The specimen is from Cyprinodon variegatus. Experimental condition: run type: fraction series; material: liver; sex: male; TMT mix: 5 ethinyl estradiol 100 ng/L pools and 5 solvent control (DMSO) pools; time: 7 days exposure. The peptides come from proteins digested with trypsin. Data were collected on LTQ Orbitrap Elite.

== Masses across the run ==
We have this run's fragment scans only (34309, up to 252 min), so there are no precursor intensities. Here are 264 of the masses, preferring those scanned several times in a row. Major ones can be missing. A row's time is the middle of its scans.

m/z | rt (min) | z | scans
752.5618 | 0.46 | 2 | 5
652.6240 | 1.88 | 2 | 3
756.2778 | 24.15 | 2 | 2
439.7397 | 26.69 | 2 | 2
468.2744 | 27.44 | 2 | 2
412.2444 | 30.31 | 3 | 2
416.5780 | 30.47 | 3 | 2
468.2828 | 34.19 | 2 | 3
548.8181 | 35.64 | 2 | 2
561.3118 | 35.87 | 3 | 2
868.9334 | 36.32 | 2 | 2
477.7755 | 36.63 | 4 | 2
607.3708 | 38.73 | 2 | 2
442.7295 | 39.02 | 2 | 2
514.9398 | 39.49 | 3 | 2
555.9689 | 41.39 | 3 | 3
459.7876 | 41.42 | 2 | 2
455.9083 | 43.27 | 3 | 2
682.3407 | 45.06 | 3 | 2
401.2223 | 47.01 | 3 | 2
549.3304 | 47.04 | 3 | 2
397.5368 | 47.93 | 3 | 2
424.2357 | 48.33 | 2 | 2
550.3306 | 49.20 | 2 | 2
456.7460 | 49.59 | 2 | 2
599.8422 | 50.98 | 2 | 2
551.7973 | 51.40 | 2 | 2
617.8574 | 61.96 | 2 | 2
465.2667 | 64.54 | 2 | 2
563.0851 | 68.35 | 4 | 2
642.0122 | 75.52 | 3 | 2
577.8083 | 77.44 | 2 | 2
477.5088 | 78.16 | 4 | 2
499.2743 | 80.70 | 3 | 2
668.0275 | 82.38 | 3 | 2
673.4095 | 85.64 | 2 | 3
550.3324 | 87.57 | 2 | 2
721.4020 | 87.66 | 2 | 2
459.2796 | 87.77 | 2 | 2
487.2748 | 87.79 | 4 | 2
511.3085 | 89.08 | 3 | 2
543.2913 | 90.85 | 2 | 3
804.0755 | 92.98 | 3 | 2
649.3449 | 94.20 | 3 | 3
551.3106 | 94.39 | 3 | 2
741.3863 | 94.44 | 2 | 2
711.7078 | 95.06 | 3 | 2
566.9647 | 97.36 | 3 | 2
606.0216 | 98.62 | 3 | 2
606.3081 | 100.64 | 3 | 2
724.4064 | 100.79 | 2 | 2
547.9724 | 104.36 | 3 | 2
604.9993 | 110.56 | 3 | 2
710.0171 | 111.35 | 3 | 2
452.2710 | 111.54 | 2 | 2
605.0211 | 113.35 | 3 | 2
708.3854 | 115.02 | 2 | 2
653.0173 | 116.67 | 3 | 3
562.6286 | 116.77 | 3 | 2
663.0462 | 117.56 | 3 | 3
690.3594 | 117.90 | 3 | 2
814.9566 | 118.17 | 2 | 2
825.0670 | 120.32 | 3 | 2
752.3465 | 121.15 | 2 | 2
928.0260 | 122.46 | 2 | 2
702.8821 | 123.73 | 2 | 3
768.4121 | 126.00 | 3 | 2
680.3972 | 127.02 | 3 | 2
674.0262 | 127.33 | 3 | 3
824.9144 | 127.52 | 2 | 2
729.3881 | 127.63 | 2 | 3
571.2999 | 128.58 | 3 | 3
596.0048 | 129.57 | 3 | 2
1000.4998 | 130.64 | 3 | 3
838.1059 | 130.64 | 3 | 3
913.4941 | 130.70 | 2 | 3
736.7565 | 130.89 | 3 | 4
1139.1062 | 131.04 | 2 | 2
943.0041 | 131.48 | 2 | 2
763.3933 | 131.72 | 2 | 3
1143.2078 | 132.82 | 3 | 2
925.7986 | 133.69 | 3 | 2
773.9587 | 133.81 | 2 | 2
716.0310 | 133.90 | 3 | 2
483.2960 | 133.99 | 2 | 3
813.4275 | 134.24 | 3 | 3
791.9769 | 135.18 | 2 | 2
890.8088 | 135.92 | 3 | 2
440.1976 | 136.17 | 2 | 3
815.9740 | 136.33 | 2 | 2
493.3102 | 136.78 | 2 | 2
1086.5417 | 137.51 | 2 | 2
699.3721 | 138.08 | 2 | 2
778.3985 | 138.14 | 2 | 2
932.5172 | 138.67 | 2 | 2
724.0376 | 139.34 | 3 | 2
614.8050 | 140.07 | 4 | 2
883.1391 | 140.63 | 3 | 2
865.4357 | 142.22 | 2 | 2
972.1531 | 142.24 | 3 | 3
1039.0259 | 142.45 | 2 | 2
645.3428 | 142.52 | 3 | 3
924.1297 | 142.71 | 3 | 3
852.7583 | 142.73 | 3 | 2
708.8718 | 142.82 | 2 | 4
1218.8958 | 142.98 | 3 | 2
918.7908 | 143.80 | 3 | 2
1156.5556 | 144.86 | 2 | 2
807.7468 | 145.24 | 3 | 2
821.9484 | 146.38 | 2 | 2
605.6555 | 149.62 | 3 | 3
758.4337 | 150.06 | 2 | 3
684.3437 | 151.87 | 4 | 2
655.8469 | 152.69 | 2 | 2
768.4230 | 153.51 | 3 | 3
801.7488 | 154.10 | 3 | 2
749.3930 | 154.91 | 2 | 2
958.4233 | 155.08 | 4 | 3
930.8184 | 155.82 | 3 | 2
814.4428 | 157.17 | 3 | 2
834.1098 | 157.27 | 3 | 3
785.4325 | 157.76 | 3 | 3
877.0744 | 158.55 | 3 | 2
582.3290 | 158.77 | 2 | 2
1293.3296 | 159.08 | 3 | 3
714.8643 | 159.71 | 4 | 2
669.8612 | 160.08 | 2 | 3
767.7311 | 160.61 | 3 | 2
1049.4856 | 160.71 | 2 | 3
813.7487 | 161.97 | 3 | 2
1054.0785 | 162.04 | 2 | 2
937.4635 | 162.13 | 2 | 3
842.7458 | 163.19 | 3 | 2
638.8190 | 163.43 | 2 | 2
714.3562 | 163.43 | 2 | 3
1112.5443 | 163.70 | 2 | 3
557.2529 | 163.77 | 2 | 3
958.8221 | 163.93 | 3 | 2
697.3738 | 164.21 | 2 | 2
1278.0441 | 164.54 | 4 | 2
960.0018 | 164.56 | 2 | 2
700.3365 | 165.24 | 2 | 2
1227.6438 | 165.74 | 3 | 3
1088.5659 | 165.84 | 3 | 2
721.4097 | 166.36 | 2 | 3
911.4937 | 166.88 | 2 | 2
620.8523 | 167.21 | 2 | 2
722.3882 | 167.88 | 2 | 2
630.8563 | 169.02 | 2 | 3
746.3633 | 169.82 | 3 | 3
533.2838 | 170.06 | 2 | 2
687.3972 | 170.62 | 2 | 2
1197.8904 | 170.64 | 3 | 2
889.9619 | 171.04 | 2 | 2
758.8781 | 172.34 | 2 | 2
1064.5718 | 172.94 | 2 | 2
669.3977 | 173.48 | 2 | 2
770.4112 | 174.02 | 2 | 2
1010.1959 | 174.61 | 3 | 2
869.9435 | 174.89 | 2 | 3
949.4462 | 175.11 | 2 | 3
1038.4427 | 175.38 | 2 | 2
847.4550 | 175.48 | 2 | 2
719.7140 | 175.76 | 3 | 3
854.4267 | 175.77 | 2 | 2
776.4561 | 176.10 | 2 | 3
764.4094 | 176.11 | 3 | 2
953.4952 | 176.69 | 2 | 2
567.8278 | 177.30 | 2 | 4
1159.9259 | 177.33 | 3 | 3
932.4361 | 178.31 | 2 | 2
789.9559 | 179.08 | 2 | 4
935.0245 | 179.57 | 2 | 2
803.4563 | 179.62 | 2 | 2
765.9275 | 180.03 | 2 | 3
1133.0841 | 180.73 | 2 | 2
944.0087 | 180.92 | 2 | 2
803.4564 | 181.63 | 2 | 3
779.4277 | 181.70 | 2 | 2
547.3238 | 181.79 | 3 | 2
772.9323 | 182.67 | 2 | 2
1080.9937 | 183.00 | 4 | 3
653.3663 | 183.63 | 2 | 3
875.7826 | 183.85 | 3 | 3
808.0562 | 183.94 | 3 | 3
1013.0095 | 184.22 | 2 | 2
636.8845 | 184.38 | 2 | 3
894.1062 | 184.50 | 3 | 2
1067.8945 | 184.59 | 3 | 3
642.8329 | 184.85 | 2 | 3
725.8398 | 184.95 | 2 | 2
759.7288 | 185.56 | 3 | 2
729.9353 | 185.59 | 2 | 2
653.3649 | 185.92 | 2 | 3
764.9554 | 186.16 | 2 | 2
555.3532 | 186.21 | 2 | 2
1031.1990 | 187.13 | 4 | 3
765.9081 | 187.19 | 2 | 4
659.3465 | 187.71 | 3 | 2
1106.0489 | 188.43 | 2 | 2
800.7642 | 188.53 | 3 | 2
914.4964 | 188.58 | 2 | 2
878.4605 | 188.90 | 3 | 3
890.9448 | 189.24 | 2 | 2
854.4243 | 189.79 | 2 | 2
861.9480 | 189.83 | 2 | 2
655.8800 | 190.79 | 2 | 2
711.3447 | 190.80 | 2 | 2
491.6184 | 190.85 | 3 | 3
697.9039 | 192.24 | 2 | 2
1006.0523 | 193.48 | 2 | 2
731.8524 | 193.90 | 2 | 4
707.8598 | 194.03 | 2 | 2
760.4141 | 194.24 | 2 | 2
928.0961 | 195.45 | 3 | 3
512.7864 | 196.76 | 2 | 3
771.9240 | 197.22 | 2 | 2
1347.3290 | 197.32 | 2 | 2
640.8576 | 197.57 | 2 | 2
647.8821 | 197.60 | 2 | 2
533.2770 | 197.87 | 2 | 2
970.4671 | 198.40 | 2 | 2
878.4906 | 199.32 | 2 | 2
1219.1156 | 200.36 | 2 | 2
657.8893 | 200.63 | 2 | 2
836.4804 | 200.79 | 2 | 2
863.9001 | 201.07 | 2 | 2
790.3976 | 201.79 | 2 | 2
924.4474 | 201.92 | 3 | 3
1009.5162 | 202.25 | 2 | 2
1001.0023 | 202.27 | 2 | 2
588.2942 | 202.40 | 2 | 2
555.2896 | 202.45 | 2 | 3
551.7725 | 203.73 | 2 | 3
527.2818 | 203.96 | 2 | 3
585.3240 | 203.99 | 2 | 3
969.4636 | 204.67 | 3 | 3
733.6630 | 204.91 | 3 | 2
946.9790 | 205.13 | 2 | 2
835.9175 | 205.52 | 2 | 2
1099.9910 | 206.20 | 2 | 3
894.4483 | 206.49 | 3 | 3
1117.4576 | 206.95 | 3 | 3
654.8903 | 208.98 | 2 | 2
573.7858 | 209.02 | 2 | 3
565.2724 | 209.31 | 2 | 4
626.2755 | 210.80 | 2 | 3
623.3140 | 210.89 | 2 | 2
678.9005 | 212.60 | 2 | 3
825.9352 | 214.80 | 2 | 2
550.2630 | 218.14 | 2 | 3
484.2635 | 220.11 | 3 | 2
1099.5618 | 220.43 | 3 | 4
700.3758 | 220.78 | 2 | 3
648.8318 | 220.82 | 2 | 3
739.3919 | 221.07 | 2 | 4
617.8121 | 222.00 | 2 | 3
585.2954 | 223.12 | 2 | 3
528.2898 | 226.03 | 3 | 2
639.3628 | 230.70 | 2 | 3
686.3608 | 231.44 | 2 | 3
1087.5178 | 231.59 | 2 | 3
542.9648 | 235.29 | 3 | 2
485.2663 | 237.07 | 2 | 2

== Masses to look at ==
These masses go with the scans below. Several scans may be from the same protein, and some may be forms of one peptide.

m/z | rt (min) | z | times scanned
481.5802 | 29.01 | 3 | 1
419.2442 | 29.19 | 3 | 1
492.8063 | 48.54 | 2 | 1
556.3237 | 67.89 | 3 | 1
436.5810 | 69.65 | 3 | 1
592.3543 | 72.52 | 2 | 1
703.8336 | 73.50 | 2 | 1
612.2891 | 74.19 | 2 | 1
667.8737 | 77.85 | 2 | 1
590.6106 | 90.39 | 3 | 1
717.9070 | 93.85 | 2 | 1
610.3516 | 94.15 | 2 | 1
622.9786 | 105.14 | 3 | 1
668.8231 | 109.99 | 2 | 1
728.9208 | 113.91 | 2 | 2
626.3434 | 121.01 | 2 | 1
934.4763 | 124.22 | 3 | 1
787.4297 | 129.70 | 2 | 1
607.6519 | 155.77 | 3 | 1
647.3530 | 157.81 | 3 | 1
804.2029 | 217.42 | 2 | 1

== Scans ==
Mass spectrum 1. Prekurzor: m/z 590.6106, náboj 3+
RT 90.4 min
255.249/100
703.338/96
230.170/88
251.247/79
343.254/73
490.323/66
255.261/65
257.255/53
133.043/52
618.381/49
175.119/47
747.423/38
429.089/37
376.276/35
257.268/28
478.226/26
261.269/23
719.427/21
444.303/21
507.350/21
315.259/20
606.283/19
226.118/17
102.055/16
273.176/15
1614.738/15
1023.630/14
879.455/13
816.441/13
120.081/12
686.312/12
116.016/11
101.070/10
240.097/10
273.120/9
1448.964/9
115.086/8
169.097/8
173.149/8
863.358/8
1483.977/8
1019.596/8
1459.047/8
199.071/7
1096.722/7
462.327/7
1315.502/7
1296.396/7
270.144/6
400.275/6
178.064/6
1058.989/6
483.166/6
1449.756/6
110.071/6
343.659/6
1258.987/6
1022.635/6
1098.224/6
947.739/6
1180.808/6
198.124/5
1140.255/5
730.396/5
Top candidate: (tmt)-LFQEC(cam)C(cam)PQSTDR, 0.99
Peak annotations:
- y1, 175.119
- y4, 478.226
- y5, 606.283
- y6, 703.338
- b1, 343.254
- b2, 490.323
- b3, 618.381
- b4, 747.423
- y2-NH3, 273.120
- y6-NH3, 686.312
- y6-NH3^2, 343.659
- b4-NH3, 730.396
- a1, 315.259
- a2, 462.327
- a4, 719.427
- Imm-Q, 101.070
- Imm-E, 102.055
- Imm-F, 120.081
- Imm-C(cam), 133.043
- whole tag, 230.170

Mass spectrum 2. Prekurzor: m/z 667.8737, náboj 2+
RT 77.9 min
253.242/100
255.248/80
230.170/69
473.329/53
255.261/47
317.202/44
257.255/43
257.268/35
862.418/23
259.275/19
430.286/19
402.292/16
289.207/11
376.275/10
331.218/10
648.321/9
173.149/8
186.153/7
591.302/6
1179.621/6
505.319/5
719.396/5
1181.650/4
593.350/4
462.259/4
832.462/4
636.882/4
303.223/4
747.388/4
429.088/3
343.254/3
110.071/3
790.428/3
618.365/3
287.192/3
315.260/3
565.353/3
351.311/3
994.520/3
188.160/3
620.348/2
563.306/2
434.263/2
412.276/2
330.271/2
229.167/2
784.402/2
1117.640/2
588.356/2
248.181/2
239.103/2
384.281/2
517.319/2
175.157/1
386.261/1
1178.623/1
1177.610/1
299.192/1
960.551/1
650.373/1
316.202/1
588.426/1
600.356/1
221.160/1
Top candidate: (tmt)-TMEGVDPK(tmt), 0.99
Peak annotations:
- y1, 376.275
- y2, 473.329
- y3, 588.356
- b1, 331.218
- b2, 462.259
- b3, 591.302
- b4, 648.321
- b5, 747.388
- b6, 862.418
- a1, 303.223
- a2, 434.263
- a3, 563.306
- a5, 719.396
- whole tag, 230.170

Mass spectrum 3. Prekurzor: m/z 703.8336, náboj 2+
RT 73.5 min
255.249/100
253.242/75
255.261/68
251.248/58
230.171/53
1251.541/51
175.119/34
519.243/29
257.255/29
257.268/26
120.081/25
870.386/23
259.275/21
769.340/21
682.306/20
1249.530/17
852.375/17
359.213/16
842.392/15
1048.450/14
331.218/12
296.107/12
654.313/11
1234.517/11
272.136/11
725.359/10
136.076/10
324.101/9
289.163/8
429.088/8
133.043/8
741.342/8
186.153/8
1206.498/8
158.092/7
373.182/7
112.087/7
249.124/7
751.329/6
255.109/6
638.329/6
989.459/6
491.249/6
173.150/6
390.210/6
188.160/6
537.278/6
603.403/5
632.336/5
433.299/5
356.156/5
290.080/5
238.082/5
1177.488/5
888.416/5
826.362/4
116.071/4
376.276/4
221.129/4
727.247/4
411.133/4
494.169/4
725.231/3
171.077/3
Top candidate: (tmt)-EC(cam)YSTFTNR, 0.99
Peak annotations:
- y1, 175.119
- y2, 289.163
- y3, 390.210
- y4, 537.278
- y5, 638.329
- y6, 725.359
- y7, 888.416
- y8, 1048.450
- b1, 359.213
- b2, 519.243
- b3, 682.306
- b4, 769.340
- b5, 870.386
- y1-NH3, 158.092
- y2-NH3, 272.136
- y3-NH3, 373.182
- b4-H2O, 751.329
- b5-H2O, 852.375
- a1, 331.218
- a2, 491.249
- a3, 654.313
- a4, 741.342
- a5, 842.392
- int C(cam)YS, 411.133
- Imm-R-NH3, 112.087
- Imm-F, 120.081
- Imm-C(cam), 133.043
- Imm-Y, 136.076
- whole tag, 230.171

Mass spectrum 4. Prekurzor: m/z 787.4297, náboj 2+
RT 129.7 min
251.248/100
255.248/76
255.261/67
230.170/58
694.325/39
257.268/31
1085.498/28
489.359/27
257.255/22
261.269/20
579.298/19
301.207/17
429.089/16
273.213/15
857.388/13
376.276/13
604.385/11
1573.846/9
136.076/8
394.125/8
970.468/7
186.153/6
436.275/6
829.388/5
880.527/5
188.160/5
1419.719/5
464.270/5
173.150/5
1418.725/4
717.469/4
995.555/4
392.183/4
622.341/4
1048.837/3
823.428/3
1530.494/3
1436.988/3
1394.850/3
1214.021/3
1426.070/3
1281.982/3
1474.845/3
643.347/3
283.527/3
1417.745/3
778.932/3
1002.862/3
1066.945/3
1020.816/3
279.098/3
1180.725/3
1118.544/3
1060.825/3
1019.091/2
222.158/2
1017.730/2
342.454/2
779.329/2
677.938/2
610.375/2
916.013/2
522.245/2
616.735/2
Top candidate: (tmt)-AYDDYLDLK(tmt), 0.99
Peak annotations:
- y1, 376.276
- y2, 489.359
- y3, 604.385
- y4, 717.469
- y5, 880.527
- y6, 995.555
- b1, 301.207
- b2, 464.270
- b3, 579.298
- b4, 694.325
- b5, 857.388
- b6, 970.468
- b7, 1085.498
- a1, 273.213
- a2, 436.275
- a5, 829.388
- prec, 1573.846
- int DYL, 392.183
- int YDD, 394.125
- Imm-Y, 136.076
- whole tag, 230.170

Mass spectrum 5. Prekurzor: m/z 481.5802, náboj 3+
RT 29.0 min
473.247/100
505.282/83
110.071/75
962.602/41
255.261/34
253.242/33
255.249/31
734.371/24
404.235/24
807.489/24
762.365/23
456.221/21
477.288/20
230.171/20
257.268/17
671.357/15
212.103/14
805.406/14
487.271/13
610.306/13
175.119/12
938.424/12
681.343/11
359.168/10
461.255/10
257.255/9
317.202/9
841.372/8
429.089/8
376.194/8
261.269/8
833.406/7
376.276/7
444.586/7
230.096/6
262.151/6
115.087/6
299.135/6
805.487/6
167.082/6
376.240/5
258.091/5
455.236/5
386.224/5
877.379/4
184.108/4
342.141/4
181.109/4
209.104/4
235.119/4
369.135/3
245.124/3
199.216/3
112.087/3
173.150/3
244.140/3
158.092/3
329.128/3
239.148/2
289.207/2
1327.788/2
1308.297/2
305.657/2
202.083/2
Top candidate: none found

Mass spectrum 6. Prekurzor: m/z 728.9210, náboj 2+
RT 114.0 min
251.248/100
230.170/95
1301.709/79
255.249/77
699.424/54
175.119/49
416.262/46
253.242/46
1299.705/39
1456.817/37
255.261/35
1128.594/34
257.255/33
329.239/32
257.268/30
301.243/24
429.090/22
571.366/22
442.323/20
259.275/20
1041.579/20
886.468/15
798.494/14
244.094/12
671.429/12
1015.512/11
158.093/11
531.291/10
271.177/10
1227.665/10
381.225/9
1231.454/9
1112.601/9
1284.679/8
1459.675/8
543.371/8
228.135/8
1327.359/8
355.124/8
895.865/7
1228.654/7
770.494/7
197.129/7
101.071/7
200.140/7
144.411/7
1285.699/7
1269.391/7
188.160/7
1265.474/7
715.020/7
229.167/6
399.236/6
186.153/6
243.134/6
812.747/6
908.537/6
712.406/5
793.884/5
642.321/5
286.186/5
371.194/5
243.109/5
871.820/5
Top candidate: (tmt)-VLEQVQDQLR, 0.99
Peak annotations:
- y1, 175.119
- y3, 416.262
- y4, 531.291
- y7, 886.468
- y8, 1015.512
- y9, 1128.594
- b1, 329.239
- b2, 442.323
- b3, 571.366
- b4, 699.424
- b5, 798.494
- b7, 1041.579
- y1-NH3, 158.093
- y2-NH3, 271.177
- y3-NH3, 399.236
- y5-NH3, 642.321
- b6-H2O, 908.537
- a1, 301.243
- a3, 543.371
- a4, 671.429
- a5, 770.494
- int LEQ, 371.194
- Imm-Q, 101.071
- whole tag, 230.170

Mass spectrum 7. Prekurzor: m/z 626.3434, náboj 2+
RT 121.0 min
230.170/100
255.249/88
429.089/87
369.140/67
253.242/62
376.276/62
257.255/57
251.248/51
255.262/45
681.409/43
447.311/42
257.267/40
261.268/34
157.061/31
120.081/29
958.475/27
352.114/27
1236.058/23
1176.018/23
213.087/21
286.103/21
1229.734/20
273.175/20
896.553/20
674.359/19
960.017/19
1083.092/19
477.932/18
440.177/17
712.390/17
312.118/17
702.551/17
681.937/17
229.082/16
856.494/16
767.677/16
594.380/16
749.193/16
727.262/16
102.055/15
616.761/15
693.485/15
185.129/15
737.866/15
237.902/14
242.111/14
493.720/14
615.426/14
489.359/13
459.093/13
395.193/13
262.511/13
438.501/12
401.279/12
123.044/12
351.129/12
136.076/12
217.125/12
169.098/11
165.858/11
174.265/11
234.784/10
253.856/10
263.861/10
Top candidate: (ac)-NETAISFAK(tmt), 0.90
Peak annotations:
- y1, 376.276
- y2, 447.311
- y3, 594.380
- y4, 681.409
- b1, 157.061
- b2, 286.103
- b3-H2O, 369.140
- b4-H2O, 440.177
- Imm-E, 102.055
- Imm-F, 120.081
- whole tag, 230.170

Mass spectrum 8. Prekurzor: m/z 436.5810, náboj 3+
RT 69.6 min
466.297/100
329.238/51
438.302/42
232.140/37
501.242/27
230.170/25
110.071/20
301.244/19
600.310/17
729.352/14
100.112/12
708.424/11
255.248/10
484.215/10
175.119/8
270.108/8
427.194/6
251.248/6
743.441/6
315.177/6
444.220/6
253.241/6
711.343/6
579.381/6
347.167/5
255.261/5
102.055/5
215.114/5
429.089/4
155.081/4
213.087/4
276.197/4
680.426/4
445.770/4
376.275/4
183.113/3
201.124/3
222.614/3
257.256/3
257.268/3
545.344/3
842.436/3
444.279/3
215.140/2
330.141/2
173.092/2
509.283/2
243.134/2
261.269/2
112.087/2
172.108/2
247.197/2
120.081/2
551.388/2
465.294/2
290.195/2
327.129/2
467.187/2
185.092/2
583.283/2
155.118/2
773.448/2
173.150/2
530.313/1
Top candidate: (tmt)-VHIEVGPDGR, 0.99
Peak annotations:
- y1, 175.119
- y2, 232.140
- y3, 347.167
- y4, 444.220
- y4^2, 222.614
- y5, 501.242
- y6, 600.310
- y7, 729.352
- y8, 842.436
- b1, 329.238
- b2, 466.297
- b3, 579.381
- b3^2, 290.195
- b4, 708.424
- y2-NH3, 215.114
- y3-NH3, 330.141
- y4-NH3, 427.194
- y5-NH3, 484.215
- y6-NH3, 583.283
- y7-H2O, 711.343
- a1, 301.244
- a2, 438.302
- a3, 551.388
- a4, 680.426
- int GP, 155.081
- int PD-CO, 185.092
- int PD, 213.087
- int IE-CO, 215.140
- int IE, 243.134
- int GPD, 270.108
- int GPDG, 327.129
- Imm-E, 102.055
- Imm-H, 110.071
- Imm-R-NH3, 112.087
- whole tag, 230.170

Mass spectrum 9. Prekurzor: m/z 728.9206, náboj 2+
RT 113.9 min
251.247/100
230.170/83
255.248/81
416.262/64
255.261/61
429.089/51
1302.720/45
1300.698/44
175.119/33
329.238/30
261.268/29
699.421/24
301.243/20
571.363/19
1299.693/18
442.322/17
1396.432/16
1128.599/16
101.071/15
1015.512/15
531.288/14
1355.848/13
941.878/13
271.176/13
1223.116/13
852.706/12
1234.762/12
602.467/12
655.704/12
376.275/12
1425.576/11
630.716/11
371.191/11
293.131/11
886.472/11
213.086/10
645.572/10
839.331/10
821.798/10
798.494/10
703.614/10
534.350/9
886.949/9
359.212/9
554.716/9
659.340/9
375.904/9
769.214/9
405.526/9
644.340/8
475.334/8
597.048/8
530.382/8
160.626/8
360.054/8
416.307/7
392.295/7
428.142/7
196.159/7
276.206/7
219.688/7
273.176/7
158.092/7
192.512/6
The same precursor as scan 6 and at about the same time. Recurring here: scan 6's b4, b5, y1, y3, y4, y7, y8 and y9.
Top candidate: (tmt)-VLEQVQDQLR, 0.99
Peak annotations:
- y1, 175.119
- y3, 416.262
- y4, 531.288
- y5, 659.340
- y7, 886.472
- y8, 1015.512
- y9, 1128.599
- b1, 329.238
- b2, 442.322
- b3, 571.363
- b4, 699.421
- b5, 798.494
- y1-NH3, 158.092
- y2-NH3, 271.176
- a1, 301.243
- int LEQ, 371.191
- Imm-Q, 101.071
- whole tag, 230.170

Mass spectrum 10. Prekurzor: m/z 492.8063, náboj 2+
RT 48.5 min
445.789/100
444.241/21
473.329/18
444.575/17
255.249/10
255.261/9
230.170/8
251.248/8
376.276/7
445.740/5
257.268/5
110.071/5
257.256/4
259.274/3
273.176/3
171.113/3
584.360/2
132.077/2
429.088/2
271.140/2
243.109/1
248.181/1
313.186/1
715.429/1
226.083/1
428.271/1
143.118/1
Top candidate: IGVNQPK(tmt), 0.75
Peak annotations:
- y1, 376.276
- y2, 473.329
- y4, 715.429
- b2, 171.113
- y3-NH3, 584.360
- a2, 143.118
- whole tag, 230.170

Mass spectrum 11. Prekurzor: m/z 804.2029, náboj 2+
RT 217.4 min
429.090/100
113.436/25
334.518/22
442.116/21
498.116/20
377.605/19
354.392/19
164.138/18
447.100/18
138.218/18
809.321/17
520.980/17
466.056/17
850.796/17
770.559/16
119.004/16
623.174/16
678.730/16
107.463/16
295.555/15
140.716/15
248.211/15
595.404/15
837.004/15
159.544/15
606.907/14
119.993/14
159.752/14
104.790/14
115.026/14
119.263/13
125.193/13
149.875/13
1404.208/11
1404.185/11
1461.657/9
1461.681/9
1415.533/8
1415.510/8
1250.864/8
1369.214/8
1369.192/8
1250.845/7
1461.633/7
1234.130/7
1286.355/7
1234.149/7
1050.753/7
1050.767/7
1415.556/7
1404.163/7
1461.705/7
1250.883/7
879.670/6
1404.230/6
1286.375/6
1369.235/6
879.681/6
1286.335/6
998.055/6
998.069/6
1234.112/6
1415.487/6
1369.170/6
Top candidate: no reliable match

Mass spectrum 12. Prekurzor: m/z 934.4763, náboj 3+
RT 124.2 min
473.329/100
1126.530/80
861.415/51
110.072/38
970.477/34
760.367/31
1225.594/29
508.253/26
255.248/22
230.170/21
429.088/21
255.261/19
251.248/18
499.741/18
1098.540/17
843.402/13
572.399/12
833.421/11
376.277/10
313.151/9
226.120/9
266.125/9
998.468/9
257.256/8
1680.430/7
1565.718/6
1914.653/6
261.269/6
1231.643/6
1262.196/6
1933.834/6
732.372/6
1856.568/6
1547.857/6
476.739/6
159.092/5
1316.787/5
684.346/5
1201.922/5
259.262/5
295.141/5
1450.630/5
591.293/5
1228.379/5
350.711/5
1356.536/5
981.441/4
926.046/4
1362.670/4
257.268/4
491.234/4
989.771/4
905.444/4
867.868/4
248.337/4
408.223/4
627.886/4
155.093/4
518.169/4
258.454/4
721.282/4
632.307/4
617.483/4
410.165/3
Top candidate: (tmt)-DETGQTHQVWYDDPQSLVPK(tmt), 0.90
Peak annotations:
- y1, 376.277
- y2, 473.329
- y3, 572.399
- b4, 632.307
- b5, 760.367
- b6, 861.415
- b7, 998.468
- b7^2, 499.741
- b8, 1126.530
- b9, 1225.594
- b6-H2O, 843.402
- b7-NH3, 981.441
- b7-NH3^2, 491.234
- a5, 732.372
- a6, 833.421
- a7, 970.477
- a8, 1098.540
- int PQ, 226.120
- int HQ, 266.125
- int PQS-H2O, 295.141
- int PQS, 313.151
- Imm-H, 110.072
- Imm-W, 159.092
- whole tag, 230.170

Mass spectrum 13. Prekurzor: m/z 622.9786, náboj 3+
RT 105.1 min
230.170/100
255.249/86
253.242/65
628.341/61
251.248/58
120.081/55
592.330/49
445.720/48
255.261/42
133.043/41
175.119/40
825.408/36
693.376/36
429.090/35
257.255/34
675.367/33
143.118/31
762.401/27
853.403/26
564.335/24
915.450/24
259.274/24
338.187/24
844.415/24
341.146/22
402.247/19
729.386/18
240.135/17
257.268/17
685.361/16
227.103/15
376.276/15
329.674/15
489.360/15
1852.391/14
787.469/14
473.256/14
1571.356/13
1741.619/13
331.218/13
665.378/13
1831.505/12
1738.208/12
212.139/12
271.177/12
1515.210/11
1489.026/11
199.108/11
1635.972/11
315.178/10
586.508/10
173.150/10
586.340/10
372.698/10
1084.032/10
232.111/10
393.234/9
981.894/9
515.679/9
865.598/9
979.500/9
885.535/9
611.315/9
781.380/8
Top candidate: (tmt)-TNFTC(cam)VADTPENLR, 0.99
Peak annotations:
- y1, 175.119
- y3, 402.247
- y5, 628.341
- y6, 729.386
- y7, 844.415
- y8, 915.450
- b1, 331.218
- b3, 592.330
- b4, 693.376
- b5, 853.403
- y2-NH3, 271.177
- y5-NH3, 611.315
- b4-H2O, 675.367
- a3, 564.335
- a4, 665.378
- a5, 825.408
- int PEN, 341.146
- Imm-F, 120.081
- Imm-C(cam), 133.043
- whole tag, 230.170

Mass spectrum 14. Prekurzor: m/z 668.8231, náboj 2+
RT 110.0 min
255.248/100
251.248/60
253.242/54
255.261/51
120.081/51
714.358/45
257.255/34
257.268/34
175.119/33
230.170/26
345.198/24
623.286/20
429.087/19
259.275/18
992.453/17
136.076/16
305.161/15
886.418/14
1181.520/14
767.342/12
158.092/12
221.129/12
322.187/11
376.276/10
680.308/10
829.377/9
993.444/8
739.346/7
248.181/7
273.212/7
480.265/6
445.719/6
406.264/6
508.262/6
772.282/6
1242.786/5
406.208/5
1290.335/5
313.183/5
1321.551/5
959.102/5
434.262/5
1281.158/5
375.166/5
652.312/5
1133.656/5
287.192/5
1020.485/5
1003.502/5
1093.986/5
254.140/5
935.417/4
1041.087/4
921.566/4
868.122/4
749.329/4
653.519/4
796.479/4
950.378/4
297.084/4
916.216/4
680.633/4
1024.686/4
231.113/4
Top candidate: (tmt)-DYN(deam)GSFTFR, 0.99
Peak annotations:
- y1, 175.119
- y2, 322.187
- y6, 714.358
- y7, 829.377
- y8, 992.453
- b1, 345.198
- b2, 508.262
- b3, 623.286
- b4, 680.308
- b5, 767.342
- y1-NH3, 158.092
- y2-NH3, 305.161
- y3-NH3, 406.208
- b5-H2O, 749.329
- a2, 480.265
- a4, 652.312
- a5, 739.346
- Imm-F, 120.081
- Imm-Y, 136.076
- whole tag, 230.170

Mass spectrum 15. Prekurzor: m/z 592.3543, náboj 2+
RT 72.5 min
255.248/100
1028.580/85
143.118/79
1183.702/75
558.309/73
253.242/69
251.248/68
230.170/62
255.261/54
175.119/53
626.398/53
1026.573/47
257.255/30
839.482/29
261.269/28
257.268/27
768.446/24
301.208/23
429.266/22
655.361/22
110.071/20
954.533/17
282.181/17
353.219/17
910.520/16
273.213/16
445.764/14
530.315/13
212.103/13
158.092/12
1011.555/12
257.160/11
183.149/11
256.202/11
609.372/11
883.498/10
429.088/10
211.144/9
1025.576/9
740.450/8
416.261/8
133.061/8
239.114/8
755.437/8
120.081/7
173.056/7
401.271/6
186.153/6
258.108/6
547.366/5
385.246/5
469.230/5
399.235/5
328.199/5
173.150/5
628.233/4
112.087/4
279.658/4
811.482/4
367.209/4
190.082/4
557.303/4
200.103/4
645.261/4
Top candidate: (tmt)-AQEPLAAVR, 0.99
Peak annotations:
- y1, 175.119
- y4, 416.261
- y6, 626.398
- y7, 755.437
- y8, 883.498
- b1, 301.208
- b2, 429.266
- b3, 558.309
- b4, 655.361
- b5, 768.446
- b6, 839.482
- b7, 910.520
- y1-NH3, 158.092
- y2-NH3, 257.160
- y3-NH3, 328.199
- y4-NH3, 399.235
- y6-NH3, 609.372
- a1, 273.213
- a2, 401.271
- a3, 530.315
- a5, 740.450
- a6, 811.482
- prec, 1183.702
- int PLA, 282.181
- int PLAA, 353.219
- Imm-R-NH3, 112.087
- whole tag, 230.170

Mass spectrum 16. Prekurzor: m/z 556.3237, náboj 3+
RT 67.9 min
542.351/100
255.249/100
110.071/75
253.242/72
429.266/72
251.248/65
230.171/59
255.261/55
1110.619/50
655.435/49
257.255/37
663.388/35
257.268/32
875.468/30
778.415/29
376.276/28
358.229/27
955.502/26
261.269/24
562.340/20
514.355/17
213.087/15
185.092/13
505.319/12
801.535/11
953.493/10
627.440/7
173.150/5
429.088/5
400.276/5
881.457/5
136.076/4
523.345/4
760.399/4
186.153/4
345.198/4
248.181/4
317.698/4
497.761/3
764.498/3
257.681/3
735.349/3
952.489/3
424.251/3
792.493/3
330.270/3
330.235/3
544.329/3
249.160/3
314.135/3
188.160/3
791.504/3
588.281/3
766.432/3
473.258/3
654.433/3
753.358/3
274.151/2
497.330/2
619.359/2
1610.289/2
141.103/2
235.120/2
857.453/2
Top candidate: (tmt)-QAIIHPDTGEK(tmt), 0.99
Peak annotations:
- y1, 376.276
- y2, 505.319
- y3, 562.340
- y4, 663.388
- y5, 778.415
- y6, 875.468
- b1, 358.229
- b2, 429.266
- b3, 542.351
- b4, 655.435
- b5, 792.493
- y3-H2O, 544.329
- y5-H2O, 760.399
- y6-H2O, 857.453
- y7-H2O^2, 497.761
- a1, 330.235
- a3, 514.355
- a4, 627.440
- a5, 764.498
- int PD-CO, 185.092
- int PD, 213.087
- int HP, 235.120
- int PDT, 314.135
- Imm-H, 110.071
- whole tag, 230.171

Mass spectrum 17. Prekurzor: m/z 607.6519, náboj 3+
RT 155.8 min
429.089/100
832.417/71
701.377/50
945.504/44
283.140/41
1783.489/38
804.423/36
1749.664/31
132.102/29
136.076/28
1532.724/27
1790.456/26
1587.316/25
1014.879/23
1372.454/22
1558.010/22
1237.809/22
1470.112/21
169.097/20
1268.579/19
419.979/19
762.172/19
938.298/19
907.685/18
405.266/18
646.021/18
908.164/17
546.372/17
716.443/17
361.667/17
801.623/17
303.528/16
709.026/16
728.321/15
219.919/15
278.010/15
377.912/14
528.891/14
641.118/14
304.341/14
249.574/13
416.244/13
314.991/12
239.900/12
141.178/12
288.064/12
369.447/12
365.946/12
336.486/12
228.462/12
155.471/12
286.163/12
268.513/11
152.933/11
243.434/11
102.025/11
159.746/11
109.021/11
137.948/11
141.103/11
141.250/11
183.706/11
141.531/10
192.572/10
Top candidate: (tmt)-TGQQGMLPANYVEAI, 0.90
Peak annotations:
- y1, 132.102
- b5, 701.377
- b6, 832.417
- b7, 945.504
- a6, 804.423
- Imm-Y, 136.076

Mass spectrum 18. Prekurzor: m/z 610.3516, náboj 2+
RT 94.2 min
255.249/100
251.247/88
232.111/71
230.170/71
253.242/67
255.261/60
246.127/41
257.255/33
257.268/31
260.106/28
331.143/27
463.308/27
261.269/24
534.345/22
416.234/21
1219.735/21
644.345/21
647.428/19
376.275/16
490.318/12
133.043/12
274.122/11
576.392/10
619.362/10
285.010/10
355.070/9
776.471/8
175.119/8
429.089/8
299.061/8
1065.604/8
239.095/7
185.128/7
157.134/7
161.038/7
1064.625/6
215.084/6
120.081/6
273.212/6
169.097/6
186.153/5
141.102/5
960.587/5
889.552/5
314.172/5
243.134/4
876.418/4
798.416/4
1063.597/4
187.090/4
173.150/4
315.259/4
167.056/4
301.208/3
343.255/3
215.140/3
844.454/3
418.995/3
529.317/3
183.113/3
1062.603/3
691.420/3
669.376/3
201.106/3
Top candidate: C(cam)VALELASK(tmt), 0.99
Peak annotations:
- y1, 376.275
- y2, 463.308
- y3, 534.345
- y4, 647.428
- y5, 776.471
- y6, 889.552
- y7, 960.587
- b2, 260.106
- b3, 331.143
- a1, 133.043
- a2, 232.111
- int ALE, 314.172
- whole tag, 230.170

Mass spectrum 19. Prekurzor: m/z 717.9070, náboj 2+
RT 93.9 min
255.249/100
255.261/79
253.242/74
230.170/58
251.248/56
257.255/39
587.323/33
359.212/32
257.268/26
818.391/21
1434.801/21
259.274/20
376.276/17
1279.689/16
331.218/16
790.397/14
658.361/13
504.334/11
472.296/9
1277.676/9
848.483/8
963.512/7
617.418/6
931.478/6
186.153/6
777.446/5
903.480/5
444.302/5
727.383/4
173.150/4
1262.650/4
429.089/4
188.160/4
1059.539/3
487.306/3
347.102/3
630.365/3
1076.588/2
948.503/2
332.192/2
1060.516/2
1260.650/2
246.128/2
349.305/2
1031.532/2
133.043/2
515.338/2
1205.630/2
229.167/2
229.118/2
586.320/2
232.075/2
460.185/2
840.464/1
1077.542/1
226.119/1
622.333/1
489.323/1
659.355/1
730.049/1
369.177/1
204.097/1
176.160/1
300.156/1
Top candidate: (tmt)-EIDAC(cam)LQK(tmt), 0.99
Peak annotations:
- y1, 376.276
- y2, 504.334
- y3, 617.418
- y4, 777.446
- y5, 848.483
- y6, 963.512
- y7, 1076.588
- b1, 359.212
- b2, 472.296
- b3, 587.323
- b4, 658.361
- b5, 818.391
- b6, 931.478
- b7, 1059.539
- y2-NH3, 487.306
- a1, 331.218
- a2, 444.302
- a4, 630.365
- a5, 790.397
- a6, 903.480
- a7, 1031.532
- prec, 1434.801
- int IDA, 300.156
- int DAC(cam), 347.102
- int IDAC(cam), 460.185
- Imm-C(cam), 133.043
- whole tag, 230.170

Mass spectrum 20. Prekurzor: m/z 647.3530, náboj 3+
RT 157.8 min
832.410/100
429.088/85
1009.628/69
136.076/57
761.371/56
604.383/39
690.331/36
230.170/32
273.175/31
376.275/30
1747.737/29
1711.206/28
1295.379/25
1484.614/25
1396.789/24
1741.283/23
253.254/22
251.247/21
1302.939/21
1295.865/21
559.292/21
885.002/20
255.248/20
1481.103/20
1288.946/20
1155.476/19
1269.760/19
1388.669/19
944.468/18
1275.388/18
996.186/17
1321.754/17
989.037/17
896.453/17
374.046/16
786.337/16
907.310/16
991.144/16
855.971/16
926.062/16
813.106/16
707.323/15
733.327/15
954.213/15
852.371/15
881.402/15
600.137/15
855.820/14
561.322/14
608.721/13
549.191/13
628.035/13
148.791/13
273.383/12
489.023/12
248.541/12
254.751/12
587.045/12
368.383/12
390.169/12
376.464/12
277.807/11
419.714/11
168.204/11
Top candidate: (tmt)-EEAMAAYVELVEK(tmt), 0.95
Peak annotations:
- y1, 376.275
- y3, 604.383
- b3, 559.292
- b4, 690.331
- b5, 761.371
- b6, 832.410
- Imm-Y, 136.076
- whole tag, 230.170

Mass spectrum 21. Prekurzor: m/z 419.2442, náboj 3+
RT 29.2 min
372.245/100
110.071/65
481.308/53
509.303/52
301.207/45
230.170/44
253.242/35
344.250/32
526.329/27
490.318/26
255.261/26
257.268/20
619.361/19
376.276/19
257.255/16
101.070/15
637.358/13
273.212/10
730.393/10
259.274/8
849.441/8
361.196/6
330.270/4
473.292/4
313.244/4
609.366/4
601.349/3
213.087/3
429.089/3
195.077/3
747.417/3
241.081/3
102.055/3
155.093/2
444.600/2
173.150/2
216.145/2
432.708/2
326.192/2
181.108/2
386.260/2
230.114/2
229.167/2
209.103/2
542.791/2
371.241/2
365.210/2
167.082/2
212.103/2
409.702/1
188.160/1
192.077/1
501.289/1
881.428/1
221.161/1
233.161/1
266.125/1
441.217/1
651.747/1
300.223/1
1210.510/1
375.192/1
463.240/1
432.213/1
Top candidate: (tmt)-AAHQENK(tmt), 0.99
Peak annotations:
- y1, 376.276
- y2, 490.318
- y3, 619.361
- y4, 747.417
- b1, 301.207
- b2, 372.245
- b3, 509.303
- b4, 637.358
- y2-NH3, 473.292
- y3-H2O, 601.349
- y4-NH3, 730.393
- y4-H2O^2, 365.210
- b5-NH3^2, 375.192
- b6-NH3^2, 432.213
- a1, 273.212
- a2, 344.250
- a3, 481.308
- a4, 609.366
- int AH-CO, 181.108
- int AH, 209.103
- int HQ, 266.125
- Imm-Q, 101.070
- Imm-E, 102.055
- Imm-H, 110.071
- whole tag, 230.170

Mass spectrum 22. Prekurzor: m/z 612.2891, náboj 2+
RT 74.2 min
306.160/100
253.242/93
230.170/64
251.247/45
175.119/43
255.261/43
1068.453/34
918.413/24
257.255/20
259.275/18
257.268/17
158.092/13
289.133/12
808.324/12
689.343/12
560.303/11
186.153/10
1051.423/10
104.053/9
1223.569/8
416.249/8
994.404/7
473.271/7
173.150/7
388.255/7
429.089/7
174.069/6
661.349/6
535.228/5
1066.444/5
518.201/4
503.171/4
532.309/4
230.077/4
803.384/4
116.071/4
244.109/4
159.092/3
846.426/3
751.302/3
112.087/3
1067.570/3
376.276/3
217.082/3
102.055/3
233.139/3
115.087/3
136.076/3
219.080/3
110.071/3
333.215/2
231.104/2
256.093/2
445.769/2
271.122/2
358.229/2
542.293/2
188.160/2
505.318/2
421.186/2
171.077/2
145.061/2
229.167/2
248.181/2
Top candidate: (tmt)-WGSENDMR, 0.99
Peak annotations:
- y1, 175.119
- y2, 306.160
- y3, 421.186
- y4, 535.228
- y6, 751.302
- y7, 808.324
- b1, 416.249
- b2, 473.271
- b3, 560.303
- b4, 689.343
- b5, 803.384
- b6, 918.413
- y1-NH3, 158.092
- y2-NH3, 289.133
- y4-NH3, 518.201
- b3-H2O, 542.293
- a1, 388.255
- a3, 532.309
- a4, 661.349
- prec, 1223.569
- Imm-E, 102.055
- Imm-M, 104.053
- Imm-R-NH3, 112.087
- Imm-W, 159.092
- whole tag, 230.170

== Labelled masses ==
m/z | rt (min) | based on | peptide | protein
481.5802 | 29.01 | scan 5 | unknown | -
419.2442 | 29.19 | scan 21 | (tmt)-AAHQENK(tmt) | T-complex protein 1 subunit beta (A0A3Q2G3T1)
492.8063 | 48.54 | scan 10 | IGVNQPK(tmt) (uncertain) | T-complex protein 1 subunit beta (A0A3Q2G3T1), if the peptide is right
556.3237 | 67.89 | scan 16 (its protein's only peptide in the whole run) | (tmt)-QAIIHPDTGEK(tmt) | Sidoreflexin (A0A3Q2D0X1) (rests on one peptide)
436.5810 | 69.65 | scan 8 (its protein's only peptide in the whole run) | (tmt)-VHIEVGPDGR | Heterogeneous nuclear ribonucleoprotein H1 (A0A3Q2D067) (rests on one peptide)
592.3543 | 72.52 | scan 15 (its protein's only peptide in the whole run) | (tmt)-AQEPLAAVR | UBX domain protein 1 (A0A3Q2CWJ1) (rests on one peptide)
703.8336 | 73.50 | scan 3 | (tmt)-EC(cam)YSTFTNR | unspecific monooxygenase (A0A3Q2CTM9)
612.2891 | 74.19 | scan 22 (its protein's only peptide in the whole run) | (tmt)-WGSENDMR | Zgc:153704 (A0A3Q2G183) (rests on one peptide)
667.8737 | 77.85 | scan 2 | (tmt)-TMEGVDPK(tmt) | Rab GDP dissociation inhibitor (A0A3Q2CAZ5)
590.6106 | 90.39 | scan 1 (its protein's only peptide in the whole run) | (tmt)-LFQEC(cam)C(cam)PQSTDR | Heterogeneous nuclear ribonucleoprotein K (A0A3Q2DTJ8) (rests on one peptide)
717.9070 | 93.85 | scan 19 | (tmt)-EIDAC(cam)LQK(tmt) | unspecific monooxygenase (A0A3Q2CTM9)
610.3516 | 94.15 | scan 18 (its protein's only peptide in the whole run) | C(cam)VALELASK(tmt) | Zgc:101858 (A0A3Q2E055) (rests on one peptide)
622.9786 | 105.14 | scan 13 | (tmt)-TNFTC(cam)VADTPENLR | LIM and SH3 domain protein 1 (A0A3Q2E3X3)
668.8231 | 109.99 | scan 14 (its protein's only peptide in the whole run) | (tmt)-DYN(deam)GSFTFR | Zgc:85932 (A0A3Q2EF94) (rests on one peptide)
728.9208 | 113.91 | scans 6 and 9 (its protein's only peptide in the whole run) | (tmt)-VLEQVQDQLR | Sterol O-acyltransferase 2 (A0A3Q2FQG4) (rests on one peptide)
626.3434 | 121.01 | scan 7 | (ac)-NETAISFAK(tmt) | ADP/ATP translocase (A0A3Q2E0P6)
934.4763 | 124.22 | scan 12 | (tmt)-DETGQTHQVWYDDPQSLVPK(tmt) | Di-N-acetylchitobiase (A0A3Q2CB40)
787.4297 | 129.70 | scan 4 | (tmt)-AYDDYLDLK(tmt) | Di-N-acetylchitobiase (A0A3Q2CB40)
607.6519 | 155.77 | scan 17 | (tmt)-TGQQGMLPANYVEAI | LIM and SH3 domain protein 1 (A0A3Q2E3X3)
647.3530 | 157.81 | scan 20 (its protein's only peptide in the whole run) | (tmt)-EEAMAAYVELVEK(tmt) | Diazepam binding inhibitor, acyl-CoA binding protein (A0A3Q2GR28) (rests on one peptide)
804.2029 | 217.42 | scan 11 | unknown | -

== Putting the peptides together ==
- Scans 3 and 19: 2 peptides of unspecific monooxygenase (A0A3Q2CTM9). These scans cover residues 96-104 and 336-343 of its 498 residues.
- Scans 4 and 12: 2 peptides of Di-N-acetylchitobiase (A0A3Q2CB40). These scans cover residues 218-226 and 306-325 of its 370 residues.
- Scans 13 and 17: 2 peptides of LIM and SH3 domain protein 1 (A0A3Q2E3X3). These scans cover residues 60-73 and 221-235 of its 235 residues.